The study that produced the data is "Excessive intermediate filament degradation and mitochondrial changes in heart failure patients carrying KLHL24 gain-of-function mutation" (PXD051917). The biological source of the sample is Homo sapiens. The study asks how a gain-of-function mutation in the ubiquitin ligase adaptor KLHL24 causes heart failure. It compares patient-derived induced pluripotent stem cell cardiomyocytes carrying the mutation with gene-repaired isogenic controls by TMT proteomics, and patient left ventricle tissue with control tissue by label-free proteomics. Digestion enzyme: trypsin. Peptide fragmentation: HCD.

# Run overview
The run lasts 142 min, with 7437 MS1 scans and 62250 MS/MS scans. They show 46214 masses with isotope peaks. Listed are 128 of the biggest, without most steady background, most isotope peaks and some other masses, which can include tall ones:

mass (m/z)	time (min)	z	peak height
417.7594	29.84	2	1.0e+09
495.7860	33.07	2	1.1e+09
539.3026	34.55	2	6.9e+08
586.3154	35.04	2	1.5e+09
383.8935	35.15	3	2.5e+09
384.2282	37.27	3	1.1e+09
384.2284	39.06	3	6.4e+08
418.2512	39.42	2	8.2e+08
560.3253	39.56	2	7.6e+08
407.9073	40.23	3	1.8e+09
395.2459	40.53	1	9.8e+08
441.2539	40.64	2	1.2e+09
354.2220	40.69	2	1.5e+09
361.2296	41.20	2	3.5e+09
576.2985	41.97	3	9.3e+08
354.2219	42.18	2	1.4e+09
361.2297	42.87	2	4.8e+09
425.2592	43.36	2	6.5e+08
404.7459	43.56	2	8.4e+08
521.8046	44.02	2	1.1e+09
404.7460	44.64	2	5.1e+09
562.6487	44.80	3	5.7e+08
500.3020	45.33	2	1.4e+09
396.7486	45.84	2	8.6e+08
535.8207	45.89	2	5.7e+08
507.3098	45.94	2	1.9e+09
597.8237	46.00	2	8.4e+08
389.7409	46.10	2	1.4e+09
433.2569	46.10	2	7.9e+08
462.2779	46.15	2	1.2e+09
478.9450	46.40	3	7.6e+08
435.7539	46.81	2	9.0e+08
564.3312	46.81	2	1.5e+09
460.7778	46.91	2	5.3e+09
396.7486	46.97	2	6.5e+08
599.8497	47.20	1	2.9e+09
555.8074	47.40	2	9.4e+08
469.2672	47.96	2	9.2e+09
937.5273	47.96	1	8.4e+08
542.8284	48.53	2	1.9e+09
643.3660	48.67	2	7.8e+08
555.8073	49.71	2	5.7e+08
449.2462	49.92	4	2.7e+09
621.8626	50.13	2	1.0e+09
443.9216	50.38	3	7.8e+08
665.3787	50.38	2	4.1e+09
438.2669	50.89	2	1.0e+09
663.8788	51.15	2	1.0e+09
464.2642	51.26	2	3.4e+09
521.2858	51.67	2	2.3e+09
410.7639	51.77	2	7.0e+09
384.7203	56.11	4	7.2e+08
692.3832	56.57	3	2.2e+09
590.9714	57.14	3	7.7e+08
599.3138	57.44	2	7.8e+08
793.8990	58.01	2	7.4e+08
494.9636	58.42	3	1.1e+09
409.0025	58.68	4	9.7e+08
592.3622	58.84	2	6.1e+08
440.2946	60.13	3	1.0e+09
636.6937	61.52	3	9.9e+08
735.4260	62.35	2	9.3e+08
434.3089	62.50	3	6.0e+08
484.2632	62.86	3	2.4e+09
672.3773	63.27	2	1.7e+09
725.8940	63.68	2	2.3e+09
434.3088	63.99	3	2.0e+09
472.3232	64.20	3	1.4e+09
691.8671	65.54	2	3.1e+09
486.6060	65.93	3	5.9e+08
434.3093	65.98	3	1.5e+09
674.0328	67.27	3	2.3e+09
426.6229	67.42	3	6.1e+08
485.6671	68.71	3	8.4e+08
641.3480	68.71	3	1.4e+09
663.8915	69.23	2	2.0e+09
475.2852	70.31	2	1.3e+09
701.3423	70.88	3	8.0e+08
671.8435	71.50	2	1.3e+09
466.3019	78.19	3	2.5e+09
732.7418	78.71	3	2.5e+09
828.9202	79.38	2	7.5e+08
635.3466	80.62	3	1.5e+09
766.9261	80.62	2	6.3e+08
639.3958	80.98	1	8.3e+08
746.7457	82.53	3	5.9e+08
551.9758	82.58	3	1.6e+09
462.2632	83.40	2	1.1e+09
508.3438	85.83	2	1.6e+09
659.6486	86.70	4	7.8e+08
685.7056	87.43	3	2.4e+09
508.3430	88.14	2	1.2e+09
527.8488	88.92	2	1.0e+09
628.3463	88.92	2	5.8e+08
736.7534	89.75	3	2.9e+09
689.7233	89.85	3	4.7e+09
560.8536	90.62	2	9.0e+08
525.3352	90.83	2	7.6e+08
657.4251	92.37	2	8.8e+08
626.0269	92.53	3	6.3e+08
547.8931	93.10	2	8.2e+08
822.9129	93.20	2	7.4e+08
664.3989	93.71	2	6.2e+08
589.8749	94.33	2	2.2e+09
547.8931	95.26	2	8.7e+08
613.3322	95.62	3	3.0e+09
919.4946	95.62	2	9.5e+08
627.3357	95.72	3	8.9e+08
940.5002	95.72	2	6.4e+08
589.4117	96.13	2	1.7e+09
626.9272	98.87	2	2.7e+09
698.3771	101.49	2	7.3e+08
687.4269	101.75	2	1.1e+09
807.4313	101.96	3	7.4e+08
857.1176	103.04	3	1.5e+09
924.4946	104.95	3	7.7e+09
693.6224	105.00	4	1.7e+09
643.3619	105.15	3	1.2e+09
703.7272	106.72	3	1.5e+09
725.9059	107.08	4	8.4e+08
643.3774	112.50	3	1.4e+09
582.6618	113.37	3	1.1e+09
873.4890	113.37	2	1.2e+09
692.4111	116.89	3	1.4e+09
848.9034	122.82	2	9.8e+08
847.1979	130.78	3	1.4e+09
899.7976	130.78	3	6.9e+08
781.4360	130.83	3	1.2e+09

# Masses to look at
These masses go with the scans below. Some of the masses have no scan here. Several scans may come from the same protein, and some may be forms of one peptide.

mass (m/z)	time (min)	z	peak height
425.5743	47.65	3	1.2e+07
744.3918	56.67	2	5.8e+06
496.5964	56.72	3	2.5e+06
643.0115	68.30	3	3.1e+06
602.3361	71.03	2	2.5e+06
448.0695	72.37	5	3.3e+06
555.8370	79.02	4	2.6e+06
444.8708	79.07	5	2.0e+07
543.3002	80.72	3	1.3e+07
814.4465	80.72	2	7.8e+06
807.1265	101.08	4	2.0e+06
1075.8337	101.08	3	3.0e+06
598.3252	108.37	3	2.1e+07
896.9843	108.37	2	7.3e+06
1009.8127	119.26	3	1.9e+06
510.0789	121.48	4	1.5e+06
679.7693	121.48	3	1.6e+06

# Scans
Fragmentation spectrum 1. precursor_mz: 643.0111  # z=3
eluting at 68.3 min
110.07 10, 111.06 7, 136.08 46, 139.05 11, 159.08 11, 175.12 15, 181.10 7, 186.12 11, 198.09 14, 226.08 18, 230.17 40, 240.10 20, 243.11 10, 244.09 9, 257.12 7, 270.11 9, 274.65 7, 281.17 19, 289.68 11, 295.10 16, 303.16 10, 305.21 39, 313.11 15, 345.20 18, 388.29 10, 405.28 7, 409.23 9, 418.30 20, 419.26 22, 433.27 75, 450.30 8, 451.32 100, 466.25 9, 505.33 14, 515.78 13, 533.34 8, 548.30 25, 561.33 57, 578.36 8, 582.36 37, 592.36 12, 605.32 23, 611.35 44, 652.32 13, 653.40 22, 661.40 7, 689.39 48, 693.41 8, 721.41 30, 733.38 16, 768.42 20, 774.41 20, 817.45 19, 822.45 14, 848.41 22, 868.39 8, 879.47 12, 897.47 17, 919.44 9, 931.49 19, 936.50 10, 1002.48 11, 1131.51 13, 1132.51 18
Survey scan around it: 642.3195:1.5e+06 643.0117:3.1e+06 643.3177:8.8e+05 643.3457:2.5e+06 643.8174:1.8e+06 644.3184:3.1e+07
Peaks accounted for: 451.32 (y1) | 582.36 (y2) | 653.40 (y3) | 768.42 (y4) | 897.47 (y5) | 433.27 (b1) | 561.33 (b2) | 689.39 (b3) | 817.45 (b4) | 931.49 (b5) | 405.28 (a1) | 533.34 (a2) | 661.40 (a3) | 305.21 (cleaved tag)
Suggested sequence: [+304.2071]-QQQQNVEDAMK[+304.2071] [99%]
From: BUD13 homolog (BUD13, Q9BRD0)
Probable co-eluting peptide: [+304.2071]-NEGQDATMYC[+57.0215]K[+304.2071], 3+, precursor 642.32. Ions: 548.30 (b2) | 605.32 (b3) | 611.35 (y2) | 733.38 (b4) | 774.41 (y3) | 848.41 (b5) | 919.44 (b6)

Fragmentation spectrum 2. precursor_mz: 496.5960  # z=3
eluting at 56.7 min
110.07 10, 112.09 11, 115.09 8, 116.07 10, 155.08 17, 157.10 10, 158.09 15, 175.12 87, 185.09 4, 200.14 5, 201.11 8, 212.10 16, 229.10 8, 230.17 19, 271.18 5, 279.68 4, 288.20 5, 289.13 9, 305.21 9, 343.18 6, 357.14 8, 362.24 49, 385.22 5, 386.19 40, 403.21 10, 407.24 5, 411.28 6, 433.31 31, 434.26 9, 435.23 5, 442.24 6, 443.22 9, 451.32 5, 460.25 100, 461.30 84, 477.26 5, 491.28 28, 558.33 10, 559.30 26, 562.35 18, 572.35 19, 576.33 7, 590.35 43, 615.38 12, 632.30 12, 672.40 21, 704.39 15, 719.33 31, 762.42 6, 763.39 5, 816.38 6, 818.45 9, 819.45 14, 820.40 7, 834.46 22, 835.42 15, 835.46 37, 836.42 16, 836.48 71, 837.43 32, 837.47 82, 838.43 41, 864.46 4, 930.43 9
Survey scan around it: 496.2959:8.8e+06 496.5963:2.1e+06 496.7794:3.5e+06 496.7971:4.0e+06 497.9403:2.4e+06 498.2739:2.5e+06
Peaks accounted for: 175.12 (y1) | 460.25 (y4) | 632.30 (y6) | 719.33 (y7) | 816.38 (y8) | 930.43 (y10) | 362.24 (b1) | 461.30 (b2) | 615.38 (b4) | 672.40 (b5) | 158.09 (y1-NH3) | 442.24 (y4-H2O) | 443.22 (y4-NH3) | 433.31 (a2) | 212.10 (PGG internal) | 357.14 (PSGD internal) | 112.09 (R-NH3 immonium) | 305.21 (cleaved tag)
Suggested sequence: [+304.2071]-GVPGGPSGDPTSR [99%]
From: A disintegrin and metalloproteinase with thrombospondin motifs 15 (ADAMTS15, Q8TE58)

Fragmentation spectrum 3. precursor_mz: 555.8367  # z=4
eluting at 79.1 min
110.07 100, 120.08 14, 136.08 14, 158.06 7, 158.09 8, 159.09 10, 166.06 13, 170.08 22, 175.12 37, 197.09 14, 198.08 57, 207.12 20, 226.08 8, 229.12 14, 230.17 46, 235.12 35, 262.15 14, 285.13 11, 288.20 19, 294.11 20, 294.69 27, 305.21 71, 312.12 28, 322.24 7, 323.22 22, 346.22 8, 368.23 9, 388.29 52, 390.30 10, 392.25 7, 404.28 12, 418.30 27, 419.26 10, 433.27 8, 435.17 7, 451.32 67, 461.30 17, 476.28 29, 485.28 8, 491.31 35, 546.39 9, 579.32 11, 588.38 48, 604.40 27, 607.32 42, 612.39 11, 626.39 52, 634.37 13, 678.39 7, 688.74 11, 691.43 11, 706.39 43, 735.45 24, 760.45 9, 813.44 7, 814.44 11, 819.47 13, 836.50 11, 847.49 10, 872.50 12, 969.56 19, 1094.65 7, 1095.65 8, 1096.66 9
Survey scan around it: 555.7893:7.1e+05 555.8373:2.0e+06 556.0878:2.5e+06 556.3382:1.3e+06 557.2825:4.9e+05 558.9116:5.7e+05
Peaks accounted for: 451.32 (y1) | 588.38 (y2) | 294.69 (y2++) | 735.45 (y3) | 368.23 (y3++) | 872.50 (y4) | 969.56 (y5) | 485.28 (y5++) | 419.26 (b1) | 476.28 (b2) | 607.32 (b3) | 706.39 (b4) | 819.47 (b5) | 626.39 (b6++) | 579.32 (a3) | 678.39 (a4) | 110.07 (H immonium) | 120.08 (F immonium) | 305.21 (cleaved tag)
Suggested sequence: [+304.2071]-NGMVLK[+304.2071]PHFHK[+304.2071] [99%]
From: Large ribosomal subunit protein eL13 (RPL13, P26373)

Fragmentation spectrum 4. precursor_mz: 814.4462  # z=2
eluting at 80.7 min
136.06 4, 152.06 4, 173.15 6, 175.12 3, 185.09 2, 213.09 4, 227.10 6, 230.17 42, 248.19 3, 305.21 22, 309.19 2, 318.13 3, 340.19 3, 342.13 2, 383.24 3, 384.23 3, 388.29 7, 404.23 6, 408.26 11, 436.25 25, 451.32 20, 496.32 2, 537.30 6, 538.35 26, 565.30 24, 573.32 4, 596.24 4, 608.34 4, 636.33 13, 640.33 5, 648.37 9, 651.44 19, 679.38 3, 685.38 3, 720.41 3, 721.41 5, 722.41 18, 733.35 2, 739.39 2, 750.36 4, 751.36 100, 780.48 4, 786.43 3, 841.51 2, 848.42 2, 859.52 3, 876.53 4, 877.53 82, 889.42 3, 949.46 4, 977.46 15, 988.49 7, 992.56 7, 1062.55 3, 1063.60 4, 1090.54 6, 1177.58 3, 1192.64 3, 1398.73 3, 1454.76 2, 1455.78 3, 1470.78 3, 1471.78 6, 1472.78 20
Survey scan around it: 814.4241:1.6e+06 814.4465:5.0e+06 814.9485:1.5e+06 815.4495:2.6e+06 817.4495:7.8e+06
Peaks accounted for: 451.32 (y1) | 538.35 (y2) | 651.44 (y3) | 780.48 (y4) | 877.53 (y5) | 992.56 (y6) | 1063.60 (y7) | 1192.64 (y8) | 436.25 (b1) | 565.30 (b2) | 636.33 (b3) | 751.36 (b4) | 848.42 (b5) | 977.46 (b6) | 1090.54 (b7) | 1177.58 (b8) | 859.52 (y5-H2O) | 733.35 (b4-H2O) | 408.26 (a1) | 537.30 (a2) | 608.34 (a3) | 949.46 (a6) | 1062.55 (a7) | 185.09 (DP-CO internal) | 213.09 (DP internal) | 227.10 (PE internal) | 340.19 (PEL internal) | 342.13 (DPE internal) | 305.21 (cleaved tag)
Suggested sequence: [+304.2071]-MEADPELSK[+304.2071] [99%]
From: U5 small nuclear ribonucleoprotein 200 kDa helicase (SNRNP200, O75643)
Probable co-eluting peptide: [+304.2071]-YGDVPC[+57.0215]LDQTR, 2+, precursor 814.41. Ions: 175.12 (y1) | 404.23 (y3) | 640.33 (b3) | 739.39 (b4) | 889.42 (y7) | 988.49 (y8)

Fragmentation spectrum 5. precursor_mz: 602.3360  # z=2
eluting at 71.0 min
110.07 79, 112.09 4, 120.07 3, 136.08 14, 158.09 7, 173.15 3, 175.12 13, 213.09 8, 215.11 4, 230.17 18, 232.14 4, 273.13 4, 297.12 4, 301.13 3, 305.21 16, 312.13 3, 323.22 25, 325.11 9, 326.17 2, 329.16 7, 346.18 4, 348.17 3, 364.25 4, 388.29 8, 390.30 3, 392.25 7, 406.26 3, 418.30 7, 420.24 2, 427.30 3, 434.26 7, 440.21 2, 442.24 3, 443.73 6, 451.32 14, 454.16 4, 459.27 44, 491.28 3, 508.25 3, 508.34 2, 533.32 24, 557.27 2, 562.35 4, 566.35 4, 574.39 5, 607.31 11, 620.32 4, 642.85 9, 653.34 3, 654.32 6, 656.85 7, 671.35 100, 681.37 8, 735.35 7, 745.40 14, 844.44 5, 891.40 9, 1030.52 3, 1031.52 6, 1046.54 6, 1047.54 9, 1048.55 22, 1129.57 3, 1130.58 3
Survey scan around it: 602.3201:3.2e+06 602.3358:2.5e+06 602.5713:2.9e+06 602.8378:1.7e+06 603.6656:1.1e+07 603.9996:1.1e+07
Peaks accounted for: 175.12 (y1) | 232.14 (y2) | 346.18 (y3) | 459.27 (y4) | 671.35 (y6) | 418.30 (b1) | 533.32 (b2) | 745.40 (b4) | 158.09 (y1-NH3) | 215.11 (y2-NH3) | 329.16 (y3-NH3) | 442.24 (y4-NH3) | 557.27 (y5-NH3) | 653.34 (y6-H2O) | 654.32 (y6-NH3) | 390.30 (a1) | 326.17 (PDI internal) | 440.21 (PDIN internal) | 112.09 (R-NH3 immonium) | 305.21 (cleaved tag)
Suggested sequence: [+304.2071]-LDPDINGR [99%]
From: A disintegrin and metalloproteinase with thrombospondin motifs 15 (ADAMTS15, Q8TE58)

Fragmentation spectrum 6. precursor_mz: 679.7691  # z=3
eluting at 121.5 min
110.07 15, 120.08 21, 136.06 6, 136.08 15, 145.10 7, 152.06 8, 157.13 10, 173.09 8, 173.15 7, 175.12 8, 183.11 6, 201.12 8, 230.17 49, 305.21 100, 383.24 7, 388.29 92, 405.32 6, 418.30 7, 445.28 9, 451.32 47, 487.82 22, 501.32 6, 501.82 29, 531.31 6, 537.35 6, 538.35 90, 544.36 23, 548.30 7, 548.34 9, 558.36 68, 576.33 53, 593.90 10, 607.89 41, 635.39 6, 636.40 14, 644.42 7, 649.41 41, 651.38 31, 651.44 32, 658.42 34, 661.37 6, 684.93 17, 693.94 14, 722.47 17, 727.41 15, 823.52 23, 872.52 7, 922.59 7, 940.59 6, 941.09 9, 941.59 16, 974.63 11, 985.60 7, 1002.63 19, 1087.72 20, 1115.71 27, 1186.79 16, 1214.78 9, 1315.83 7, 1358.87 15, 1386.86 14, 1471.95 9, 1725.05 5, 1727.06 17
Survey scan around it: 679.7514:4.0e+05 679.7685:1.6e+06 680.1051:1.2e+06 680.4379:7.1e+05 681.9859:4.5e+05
Peaks accounted for: 451.32 (y1) | 538.35 (y2) | 651.44 (y3) | 722.47 (y4) | 823.52 (y5) | 922.59 (y6) | 418.30 (b1) | 445.28 (b5++) | 1002.63 (b6) | 501.82 (b6++) | 1115.71 (b7) | 558.36 (b7++) | 1214.78 (b8) | 607.89 (b8++) | 1315.83 (b9) | 658.42 (b9++) | 1386.86 (b10) | 693.94 (b10++) | 872.52 (b5-NH3) | 985.60 (b6-NH3) | 649.41 (b9-H2O++) | 684.93 (b10-H2O++) | 974.63 (a6) | 1087.72 (a7) | 1186.79 (a8) | 1358.87 (a10) | 145.10 (TA-CO internal) | 173.09 (TA internal) | 183.11 (SL-H2O internal) | 201.12 (SL internal) | 305.21 (cleaved tag)
Suggested sequence: [+304.2071]-IRVESLLVTAISK[+304.2071] [99%]
From: ATP-dependent RNA helicase DHX15 (DHX15, O43143)

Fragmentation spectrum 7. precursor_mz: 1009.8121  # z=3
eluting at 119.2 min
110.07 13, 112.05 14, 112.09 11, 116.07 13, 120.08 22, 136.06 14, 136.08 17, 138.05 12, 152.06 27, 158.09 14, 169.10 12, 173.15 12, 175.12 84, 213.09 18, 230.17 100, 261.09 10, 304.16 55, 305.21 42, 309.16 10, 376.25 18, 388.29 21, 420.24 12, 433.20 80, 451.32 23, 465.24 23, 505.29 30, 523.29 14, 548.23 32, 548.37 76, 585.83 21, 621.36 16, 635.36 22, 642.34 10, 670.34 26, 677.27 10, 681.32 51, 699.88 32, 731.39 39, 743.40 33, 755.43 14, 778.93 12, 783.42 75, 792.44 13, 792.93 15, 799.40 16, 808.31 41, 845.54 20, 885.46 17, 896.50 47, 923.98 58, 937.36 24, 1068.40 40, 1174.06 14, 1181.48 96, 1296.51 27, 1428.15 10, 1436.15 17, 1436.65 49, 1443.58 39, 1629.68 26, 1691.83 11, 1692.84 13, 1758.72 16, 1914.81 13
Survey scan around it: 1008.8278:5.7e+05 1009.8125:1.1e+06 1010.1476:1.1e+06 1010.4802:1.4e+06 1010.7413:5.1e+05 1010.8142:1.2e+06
Peaks accounted for: 175.12 (y1) | 304.16 (y2) | 433.20 (y3) | 548.23 (y4) | 677.27 (y5) | 808.31 (y6) | 937.36 (y7) | 1068.40 (y8) | 1181.48 (y9) | 1296.51 (y10) | 1443.58 (y11) | 1629.68 (y13) | 1758.72 (y14) | 1914.81 (y16) | 1174.06 (y17++) | 465.24 (b1) | 681.32 (b3) | 585.83 (b5++) | 635.36 (b6++) | 699.88 (b7++) | 743.40 (b8++) | 792.93 (b9++) | 923.98 (b11++) | 158.09 (y1-NH3) | 261.09 (ME internal) | 112.09 (R-NH3 immonium) | 120.08 (F immonium) | 305.21 (cleaved tag)
Suggested sequence: [+304.2071]-C[+57.0215]TDK[+304.2071]GVESVFDIMEMEDEER [99%]
From: U5 small nuclear ribonucleoprotein 200 kDa helicase (SNRNP200, O75643)

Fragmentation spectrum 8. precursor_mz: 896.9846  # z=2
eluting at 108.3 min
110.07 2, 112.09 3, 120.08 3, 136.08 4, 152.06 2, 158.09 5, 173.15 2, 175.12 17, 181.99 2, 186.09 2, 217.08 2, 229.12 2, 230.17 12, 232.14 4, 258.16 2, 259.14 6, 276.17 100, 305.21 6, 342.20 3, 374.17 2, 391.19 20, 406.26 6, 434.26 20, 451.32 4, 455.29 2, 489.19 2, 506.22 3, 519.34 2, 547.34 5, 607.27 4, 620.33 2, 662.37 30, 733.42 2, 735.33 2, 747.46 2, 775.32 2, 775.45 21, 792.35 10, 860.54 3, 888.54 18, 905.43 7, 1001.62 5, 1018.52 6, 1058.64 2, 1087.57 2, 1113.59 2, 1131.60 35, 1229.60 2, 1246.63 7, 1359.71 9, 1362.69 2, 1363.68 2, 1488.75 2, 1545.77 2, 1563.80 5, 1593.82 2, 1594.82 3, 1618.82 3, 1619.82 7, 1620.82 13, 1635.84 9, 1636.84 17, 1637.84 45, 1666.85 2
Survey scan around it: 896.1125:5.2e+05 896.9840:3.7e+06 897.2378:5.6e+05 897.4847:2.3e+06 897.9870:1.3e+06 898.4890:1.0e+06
Peaks accounted for: 175.12 (y1) | 276.17 (y2) | 391.19 (y3) | 506.22 (y4) | 607.27 (y5) | 735.33 (y6) | 792.35 (y7) | 905.43 (y8) | 1018.52 (y9) | 1131.60 (y10) | 1246.63 (y11) | 1359.71 (y12) | 434.26 (b1) | 547.34 (b2) | 662.37 (b3) | 775.45 (b4) | 888.54 (b5) | 1001.62 (b6) | 1058.64 (b7) | 158.09 (y1-NH3) | 258.16 (y2-H2O) | 259.14 (y2-NH3) | 374.17 (y3-NH3) | 489.19 (y4-NH3) | 775.32 (y7-NH3) | 1113.59 (y10-H2O) | 1229.60 (y11-NH3) | 406.26 (a1) | 519.34 (a2) | 747.46 (a4) | 860.54 (a5) | 186.09 (GQ internal) | 217.08 (TD internal) | 229.12 (ID internal) | 342.20 (IDL internal) | 455.29 (IDLL internal) | 112.09 (R-NH3 immonium) | 305.21 (cleaved tag)
Suggested sequence: [+304.2071]-EIDLLLGQTDDTR [99%]
From: U5 small nuclear ribonucleoprotein 200 kDa helicase (SNRNP200, O75643)

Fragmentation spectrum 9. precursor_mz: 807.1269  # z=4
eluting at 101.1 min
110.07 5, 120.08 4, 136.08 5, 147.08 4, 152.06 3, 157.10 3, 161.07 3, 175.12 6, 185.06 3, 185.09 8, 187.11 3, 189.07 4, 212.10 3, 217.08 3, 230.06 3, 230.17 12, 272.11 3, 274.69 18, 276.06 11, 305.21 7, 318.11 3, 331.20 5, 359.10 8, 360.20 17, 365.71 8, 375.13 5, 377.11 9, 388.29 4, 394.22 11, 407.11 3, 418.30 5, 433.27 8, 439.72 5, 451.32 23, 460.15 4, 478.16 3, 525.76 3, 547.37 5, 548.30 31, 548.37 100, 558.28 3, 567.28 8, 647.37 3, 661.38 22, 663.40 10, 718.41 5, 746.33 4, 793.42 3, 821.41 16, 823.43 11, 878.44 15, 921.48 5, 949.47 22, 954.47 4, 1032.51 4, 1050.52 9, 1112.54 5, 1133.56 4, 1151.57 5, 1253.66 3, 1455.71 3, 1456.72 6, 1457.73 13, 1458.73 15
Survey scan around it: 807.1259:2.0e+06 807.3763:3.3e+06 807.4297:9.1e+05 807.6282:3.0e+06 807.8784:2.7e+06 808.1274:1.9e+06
Peaks accounted for: 451.32 (y1) | 548.37 (y2) | 274.69 (y2++) | 663.40 (y3) | 823.43 (y4) | 954.47 (y5) | 1112.54 (y7) | 433.27 (b1) | 548.30 (b2) | 661.38 (b3) | 821.41 (b4) | 878.44 (b5) | 949.47 (b6) | 1050.52 (b7) | 1151.57 (b8) | 1032.51 (b7-H2O) | 1133.56 (b8-H2O) | 793.42 (a4) | 921.48 (a6) | 157.10 (VG internal) | 161.07 (GM-CO internal) | 189.07 (GM internal) | 217.08 (DT internal) | 276.06 (C[+57.0215]D internal) | 318.11 (MAD internal) | 359.10 (TC[+57.0215]D-H2O internal) | 375.13 (GMAD internal) | 377.11 (TC[+57.0215]D internal) | 407.11 (MC[+57.0215]D internal) | 478.16 (TTC[+57.0215]D internal) | 305.21 (cleaved tag)
Suggested sequence: [+304.2071]-QDLC[+57.0215]GATTC[+57.0215]DTLGMADVGTMC[+57.0215]DPK[+304.2071] [99%]
From: A disintegrin and metalloproteinase with thrombospondin motifs 15 (ADAMTS15, Q8TE58)

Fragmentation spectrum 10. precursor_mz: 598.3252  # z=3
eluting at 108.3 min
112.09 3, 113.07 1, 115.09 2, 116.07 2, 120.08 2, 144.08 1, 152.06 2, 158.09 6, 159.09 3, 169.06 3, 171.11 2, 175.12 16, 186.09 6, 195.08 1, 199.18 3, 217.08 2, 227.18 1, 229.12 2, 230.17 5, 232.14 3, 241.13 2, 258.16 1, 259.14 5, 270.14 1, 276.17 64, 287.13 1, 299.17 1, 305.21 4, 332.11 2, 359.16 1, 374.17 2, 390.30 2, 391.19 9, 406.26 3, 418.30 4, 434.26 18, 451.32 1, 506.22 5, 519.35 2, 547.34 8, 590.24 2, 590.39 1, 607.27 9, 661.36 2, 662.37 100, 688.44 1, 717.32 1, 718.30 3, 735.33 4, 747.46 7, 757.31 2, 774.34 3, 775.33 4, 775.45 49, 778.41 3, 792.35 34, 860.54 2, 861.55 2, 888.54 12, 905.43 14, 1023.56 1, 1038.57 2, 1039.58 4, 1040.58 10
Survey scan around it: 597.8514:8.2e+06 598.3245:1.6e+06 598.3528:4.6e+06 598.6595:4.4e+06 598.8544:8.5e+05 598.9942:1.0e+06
The same neutral mass as scan 8, in a different charge state and at about the same time. The peaks in common include that scan's y1, y2, y3, y4, y5, y6, y7 and y8.
Peaks accounted for: 175.12 (y1) | 276.17 (y2) | 391.19 (y3) | 506.22 (y4) | 607.27 (y5) | 735.33 (y6) | 792.35 (y7) | 905.43 (y8) | 434.26 (b1) | 547.34 (b2) | 662.37 (b3) | 775.45 (b4) | 888.54 (b5) | 158.09 (y1-NH3) | 258.16 (y2-H2O) | 259.14 (y2-NH3) | 374.17 (y3-NH3) | 590.24 (y5-NH3) | 717.32 (y6-H2O) | 718.30 (y6-NH3) | 359.16 (y6-H2O++) | 774.34 (y7-H2O) | 775.33 (y7-NH3) | 406.26 (a1) | 519.35 (a2) | 747.46 (a4) | 860.54 (a5) | 171.11 (LG internal) | 186.09 (GQ internal) | 199.18 (LL-CO internal) | 217.08 (TD internal) | 227.18 (LL internal) | 229.12 (ID internal) | 287.13 (GQT internal) | 299.17 (LGQ internal) | 332.11 (TDD internal) | 112.09 (R-NH3 immonium) | 305.21 (cleaved tag) | 861.55 (a5 isotope)
Suggested sequence: [+304.2071]-EIDLLLGQTDDTR [99%]
From: U5 small nuclear ribonucleoprotein 200 kDa helicase (SNRNP200, O75643)

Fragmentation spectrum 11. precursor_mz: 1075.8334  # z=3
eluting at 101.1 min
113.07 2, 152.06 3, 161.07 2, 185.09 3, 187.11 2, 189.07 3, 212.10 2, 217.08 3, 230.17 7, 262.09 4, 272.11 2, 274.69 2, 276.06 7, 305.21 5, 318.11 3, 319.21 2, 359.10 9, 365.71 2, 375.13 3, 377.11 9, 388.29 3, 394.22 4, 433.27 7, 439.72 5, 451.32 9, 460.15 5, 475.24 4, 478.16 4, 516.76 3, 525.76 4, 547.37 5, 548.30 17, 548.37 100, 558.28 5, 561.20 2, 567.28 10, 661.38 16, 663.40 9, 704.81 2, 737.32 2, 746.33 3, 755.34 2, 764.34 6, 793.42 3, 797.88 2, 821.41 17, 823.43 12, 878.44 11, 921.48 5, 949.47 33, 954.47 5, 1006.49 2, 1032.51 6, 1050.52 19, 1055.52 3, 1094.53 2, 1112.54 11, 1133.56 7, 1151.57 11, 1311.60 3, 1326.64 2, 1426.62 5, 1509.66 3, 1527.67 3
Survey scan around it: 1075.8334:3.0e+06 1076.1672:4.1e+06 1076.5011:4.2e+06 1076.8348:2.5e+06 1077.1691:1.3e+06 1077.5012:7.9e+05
The same neutral mass as scan 9, at another charge and at about the same time. Recurring here: scan 9's b8, y1, y2, y2++, y3, y4, y5 and y7.
Peaks accounted for: 451.32 (y1) | 548.37 (y2) | 274.69 (y2++) | 663.40 (y3) | 823.43 (y4) | 954.47 (y5) | 1055.52 (y6) | 1112.54 (y7) | 1326.64 (y9) | 433.27 (b1) | 548.30 (b2) | 661.38 (b3) | 821.41 (b4) | 878.44 (b5) | 949.47 (b6) | 1050.52 (b7) | 1151.57 (b8) | 1311.60 (b9) | 1426.62 (b10) | 1527.67 (b11) | 1094.53 (y7-H2O) | 1032.51 (b7-H2O) | 1133.56 (b8-H2O) | 1509.66 (b11-H2O) | 793.42 (a4) | 921.48 (a6) | 161.07 (GM-CO internal) | 189.07 (GM internal) | 217.08 (DT internal) | 262.09 (TC[+57.0215] internal) | 276.06 (C[+57.0215]D internal) | 318.11 (MAD internal) | 359.10 (TC[+57.0215]D-H2O internal) | 375.13 (GMAD internal) | 377.11 (TC[+57.0215]D internal) | 478.16 (TTC[+57.0215]D internal) | 305.21 (cleaved tag)
Suggested sequence: [+304.2071]-QDLC[+57.0215]GATTC[+57.0215]DTLGMADVGTMC[+57.0215]DPK[+304.2071] [99%]
From: A disintegrin and metalloproteinase with thrombospondin motifs 15 (ADAMTS15, Q8TE58)

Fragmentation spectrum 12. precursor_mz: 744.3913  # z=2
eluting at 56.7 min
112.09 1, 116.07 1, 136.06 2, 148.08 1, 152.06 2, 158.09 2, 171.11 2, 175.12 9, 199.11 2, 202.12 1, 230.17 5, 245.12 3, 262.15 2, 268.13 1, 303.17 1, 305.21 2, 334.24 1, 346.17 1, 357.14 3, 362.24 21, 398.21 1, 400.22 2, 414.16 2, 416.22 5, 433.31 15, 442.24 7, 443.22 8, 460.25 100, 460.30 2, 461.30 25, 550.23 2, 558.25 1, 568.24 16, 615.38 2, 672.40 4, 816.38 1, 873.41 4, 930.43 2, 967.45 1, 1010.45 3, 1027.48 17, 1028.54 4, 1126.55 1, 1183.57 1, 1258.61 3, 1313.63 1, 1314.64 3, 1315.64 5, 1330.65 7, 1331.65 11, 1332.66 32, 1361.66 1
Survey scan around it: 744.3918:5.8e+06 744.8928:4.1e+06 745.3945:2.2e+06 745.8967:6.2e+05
The same neutral mass as scan 2, at another charge and at about the same time. Recurring here: that scan's b1, b2, b4, b5, y1, y4, y8 and y10.
Peaks accounted for: 175.12 (y1) | 262.15 (y2) | 460.25 (y4) | 816.38 (y8) | 873.41 (y9) | 930.43 (y10) | 1027.48 (y11) | 1126.55 (y12) | 362.24 (b1) | 461.30 (b2) | 615.38 (b4) | 672.40 (b5) | 1028.54 (b9) | 158.09 (y1-NH3) | 245.12 (y2-NH3) | 346.17 (y3-NH3) | 442.24 (y4-H2O) | 443.22 (y4-NH3) | 558.25 (y5-NH3) | 1010.45 (y11-NH3) | 334.24 (a1) | 433.31 (a2) | 171.11 (PT-CO internal) | 199.11 (PT internal) | 357.14 (PSGD internal) | 112.09 (R-NH3 immonium) | 305.21 (cleaved tag)
Suggested sequence: [+304.2071]-GVPGGPSGDPTSR [99%]
From: A disintegrin and metalloproteinase with thrombospondin motifs 15 (ADAMTS15, Q8TE58)

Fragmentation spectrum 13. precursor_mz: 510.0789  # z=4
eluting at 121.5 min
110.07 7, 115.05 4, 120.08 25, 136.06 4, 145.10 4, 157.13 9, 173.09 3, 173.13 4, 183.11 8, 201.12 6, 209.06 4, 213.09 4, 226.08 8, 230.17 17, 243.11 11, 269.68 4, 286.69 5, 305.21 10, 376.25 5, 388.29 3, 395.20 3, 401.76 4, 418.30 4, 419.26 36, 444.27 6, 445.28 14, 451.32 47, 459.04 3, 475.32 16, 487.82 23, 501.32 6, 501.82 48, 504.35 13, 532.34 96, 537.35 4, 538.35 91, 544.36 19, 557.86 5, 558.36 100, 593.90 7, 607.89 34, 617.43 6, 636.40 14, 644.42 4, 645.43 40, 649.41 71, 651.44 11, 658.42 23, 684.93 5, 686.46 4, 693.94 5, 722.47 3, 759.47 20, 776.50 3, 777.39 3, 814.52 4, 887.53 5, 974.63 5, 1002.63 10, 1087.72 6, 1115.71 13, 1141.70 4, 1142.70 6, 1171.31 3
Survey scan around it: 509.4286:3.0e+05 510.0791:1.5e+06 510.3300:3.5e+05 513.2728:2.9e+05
The same neutral mass as scan 6, at another charge and at about the same time. Shared peaks include that scan's b7++, b8++, b9++, b10++, y1, y2, y3 and y4.
Peaks accounted for: 451.32 (y1) | 538.35 (y2) | 269.68 (y2++) | 651.44 (y3) | 722.47 (y4) | 418.30 (b1) | 401.76 (b4++) | 445.28 (b5++) | 1002.63 (b6) | 501.82 (b6++) | 1115.71 (b7) | 558.36 (b7++) | 607.89 (b8++) | 658.42 (b9++) | 693.94 (b10++) | 649.41 (b9-H2O++) | 684.93 (b10-H2O++) | 974.63 (a6) | 1087.72 (a7) | 145.10 (TA-CO internal) | 173.09 (TA internal) | 173.13 (SL-CO internal) | 183.11 (SL-H2O internal) | 201.12 (SL internal) | 305.21 (cleaved tag)
Suggested sequence: [+304.2071]-IRVESLLVTAISK[+304.2071] [99%]
From: ATP-dependent RNA helicase DHX15 (DHX15, O43143)

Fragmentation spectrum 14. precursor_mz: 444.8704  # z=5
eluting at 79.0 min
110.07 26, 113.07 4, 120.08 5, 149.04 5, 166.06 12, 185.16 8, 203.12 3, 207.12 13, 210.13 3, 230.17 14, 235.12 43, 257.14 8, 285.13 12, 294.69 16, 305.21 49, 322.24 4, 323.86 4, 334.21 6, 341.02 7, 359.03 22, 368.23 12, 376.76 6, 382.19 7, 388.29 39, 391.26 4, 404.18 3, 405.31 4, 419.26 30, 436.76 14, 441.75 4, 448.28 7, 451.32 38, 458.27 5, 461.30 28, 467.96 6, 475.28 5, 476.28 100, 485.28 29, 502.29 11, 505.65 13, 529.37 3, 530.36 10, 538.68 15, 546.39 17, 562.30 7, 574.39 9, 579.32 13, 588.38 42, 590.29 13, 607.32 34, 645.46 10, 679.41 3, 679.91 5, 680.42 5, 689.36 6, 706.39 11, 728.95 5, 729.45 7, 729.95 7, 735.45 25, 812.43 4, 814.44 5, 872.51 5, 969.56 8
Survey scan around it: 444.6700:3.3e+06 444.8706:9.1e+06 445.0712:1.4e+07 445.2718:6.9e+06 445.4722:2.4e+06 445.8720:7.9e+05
The same neutral mass as scan 3, at another charge and at about the same time. Recurring here: scan 3's y1, y2, y2++, y3, y3++, y4, y5 and y5++.
Peaks accounted for: 451.32 (y1) | 588.38 (y2) | 294.69 (y2++) | 735.45 (y3) | 368.23 (y3++) | 872.51 (y4) | 436.76 (y4++) | 969.56 (y5) | 485.28 (y5++) | 323.86 (y5+++) | 467.96 (y6+++) | 505.65 (y7+++) | 538.68 (y8+++) | 419.26 (b1) | 476.28 (b2) | 607.32 (b3) | 706.39 (b4) | 458.27 (b2-H2O) | 590.29 (b3-NH3) | 689.36 (b4-NH3) | 391.26 (a1) | 448.28 (a2) | 579.32 (a3) | 207.12 (PH-CO internal) | 235.12 (PH internal) | 257.14 (HF-CO internal) | 285.13 (HF internal) | 382.19 (PHF internal) | 530.36 (K[+304.2071]P internal) | 546.39 (LK[+304.2071] internal) | 645.46 (VLK[+304.2071] internal) | 110.07 (H immonium) | 120.08 (F immonium) | 305.21 (cleaved tag)
Suggested sequence: [+304.2071]-NGMVLK[+304.2071]PHFHK[+304.2071] [99%]
From: Large ribosomal subunit protein eL13 (RPL13, P26373)

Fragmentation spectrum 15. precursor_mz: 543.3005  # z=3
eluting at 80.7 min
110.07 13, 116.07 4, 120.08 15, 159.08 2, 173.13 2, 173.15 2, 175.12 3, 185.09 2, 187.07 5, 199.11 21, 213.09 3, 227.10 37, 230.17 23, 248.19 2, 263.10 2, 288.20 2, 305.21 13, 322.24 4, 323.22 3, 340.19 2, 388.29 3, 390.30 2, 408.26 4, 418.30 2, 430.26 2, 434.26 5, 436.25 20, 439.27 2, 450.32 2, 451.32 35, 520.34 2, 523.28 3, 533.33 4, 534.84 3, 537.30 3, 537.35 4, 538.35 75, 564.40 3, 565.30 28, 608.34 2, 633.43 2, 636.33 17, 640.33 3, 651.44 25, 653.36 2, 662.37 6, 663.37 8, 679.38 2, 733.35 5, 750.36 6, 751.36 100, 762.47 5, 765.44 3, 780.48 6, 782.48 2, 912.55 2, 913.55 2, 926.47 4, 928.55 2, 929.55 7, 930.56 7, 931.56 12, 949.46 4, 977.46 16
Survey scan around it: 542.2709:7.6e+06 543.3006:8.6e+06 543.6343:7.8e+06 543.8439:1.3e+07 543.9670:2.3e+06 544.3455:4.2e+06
Same neutral mass as scan 4, at another charge and at about the same time. The peaks in common include that scan's b2, b3, b4, b6, y1, y2, y3 and y4.
Peaks accounted for: 451.32 (y1) | 538.35 (y2) | 651.44 (y3) | 780.48 (y4) | 439.27 (y5++) | 436.25 (b1) | 565.30 (b2) | 636.33 (b3) | 751.36 (b4) | 977.46 (b6) | 520.34 (y2-H2O) | 633.43 (y3-H2O) | 762.47 (y4-H2O) | 430.26 (y5-H2O++) | 733.35 (b4-H2O) | 408.26 (a1) | 608.34 (a3) | 949.46 (a6) | 159.08 (AD-CO internal) | 185.09 (DP-CO internal) | 187.07 (AD internal) | 199.11 (PE-CO internal) | 213.09 (DP internal) | 227.10 (PE internal) | 340.19 (PEL internal) | 305.21 (cleaved tag)
Suggested sequence: [+304.2071]-MEADPELSK[+304.2071] [99%]
From: U5 small nuclear ribonucleoprotein 200 kDa helicase (SNRNP200, O75643)

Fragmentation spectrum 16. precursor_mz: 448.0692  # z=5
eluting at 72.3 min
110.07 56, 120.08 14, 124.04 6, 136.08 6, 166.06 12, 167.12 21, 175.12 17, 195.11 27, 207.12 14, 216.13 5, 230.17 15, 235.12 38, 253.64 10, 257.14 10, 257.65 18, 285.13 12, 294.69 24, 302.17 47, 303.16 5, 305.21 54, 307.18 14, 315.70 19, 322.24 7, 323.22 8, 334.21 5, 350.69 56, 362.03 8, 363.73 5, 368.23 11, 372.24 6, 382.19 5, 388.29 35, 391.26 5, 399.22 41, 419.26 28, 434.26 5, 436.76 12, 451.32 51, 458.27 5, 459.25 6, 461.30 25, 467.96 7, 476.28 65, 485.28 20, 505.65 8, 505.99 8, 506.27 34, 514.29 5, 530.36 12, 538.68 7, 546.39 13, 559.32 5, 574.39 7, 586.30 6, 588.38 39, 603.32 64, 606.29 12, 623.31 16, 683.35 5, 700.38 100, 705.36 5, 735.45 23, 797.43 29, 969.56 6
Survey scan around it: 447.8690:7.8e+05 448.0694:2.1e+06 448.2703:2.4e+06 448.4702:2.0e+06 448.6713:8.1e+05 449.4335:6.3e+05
Relative to scan 3, this peptide measures about 15.99 Da heavier. Shared peaks include scan 3's b2, y1, y2, y2++, y3, y3++, y5 and y5++. Shifted by that mass: that scan's b3 to 623.31.
Peaks accounted for: 451.32 (y1) | 588.38 (y2) | 294.69 (y2++) | 735.45 (y3) | 368.23 (y3++) | 436.76 (y4++) | 969.56 (y5) | 485.28 (y5++) | 467.96 (y6+++) | 505.65 (y7+++) | 538.68 (y8+++) | 419.26 (b1) | 476.28 (b2) | 623.31 (b3) | 458.27 (b2-H2O) | 459.25 (b2-NH3) | 559.32 (b3-CH4SO) | 606.29 (b3-NH3) | 705.36 (b4-NH3) | 391.26 (a1) | 382.19 (PHF internal) | 110.07 (H immonium) | 120.08 (F immonium) | 305.21 (cleaved tag) | 505.99 (y7+++ isotope)
Suggested sequence: [+304.2071]-NGM[+15.9949]VLK[+304.2071]PHFHK[+304.2071] [99%]
From: Large ribosomal subunit protein eL13 (RPL13, P26373)

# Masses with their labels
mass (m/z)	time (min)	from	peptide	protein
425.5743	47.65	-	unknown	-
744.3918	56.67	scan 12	[+304.2071]-GVPGGPSGDPTSR	ADAMTS15
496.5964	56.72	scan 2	[+304.2071]-GVPGGPSGDPTSR	ADAMTS15
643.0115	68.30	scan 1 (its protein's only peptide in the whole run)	[+304.2071]-QQQQNVEDAMK[+304.2071]	BUD13 (rests on one peptide)
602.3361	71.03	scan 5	[+304.2071]-LDPDINGR	ADAMTS15
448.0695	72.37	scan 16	[+304.2071]-NGM[+15.9949]VLK[+304.2071]PHFHK[+304.2071]	RPL13
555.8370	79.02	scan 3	[+304.2071]-NGMVLK[+304.2071]PHFHK[+304.2071]	RPL13
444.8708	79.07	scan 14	[+304.2071]-NGMVLK[+304.2071]PHFHK[+304.2071]	RPL13
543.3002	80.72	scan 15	[+304.2071]-MEADPELSK[+304.2071]	SNRNP200
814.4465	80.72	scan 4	[+304.2071]-MEADPELSK[+304.2071]	SNRNP200
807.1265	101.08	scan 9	[+304.2071]-QDLC[+57.0215]GATTC[+57.0215]DTLGMADVGTMC[+57.0215]DPK[+304.2071]	ADAMTS15
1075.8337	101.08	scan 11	[+304.2071]-QDLC[+57.0215]GATTC[+57.0215]DTLGMADVGTMC[+57.0215]DPK[+304.2071]	ADAMTS15
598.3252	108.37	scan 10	[+304.2071]-EIDLLLGQTDDTR	SNRNP200
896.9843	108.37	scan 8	[+304.2071]-EIDLLLGQTDDTR	SNRNP200
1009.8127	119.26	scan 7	[+304.2071]-C[+57.0215]TDK[+304.2071]GVESVFDIMEMEDEER	SNRNP200
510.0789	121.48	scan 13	[+304.2071]-IRVESLLVTAISK[+304.2071]	DHX15
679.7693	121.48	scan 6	[+304.2071]-IRVESLLVTAISK[+304.2071]	DHX15

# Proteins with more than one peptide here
- Scans 2, 5, 9, 11 and 12: 3 peptides of A disintegrin and metalloproteinase with thrombospondin motifs 15 (ADAMTS15, Q8TE58). These scans cover residues 31-38, 161-173 and 319-342 of its 950 residues.
- Scans 4, 7, 8, 10 and 15: 3 peptides of U5 small nuclear ribonucleoprotein 200 kDa helicase (SNRNP200, O75643). These scans cover residues 156-168, 350-358 and 1974-1993 of its 2136 residues.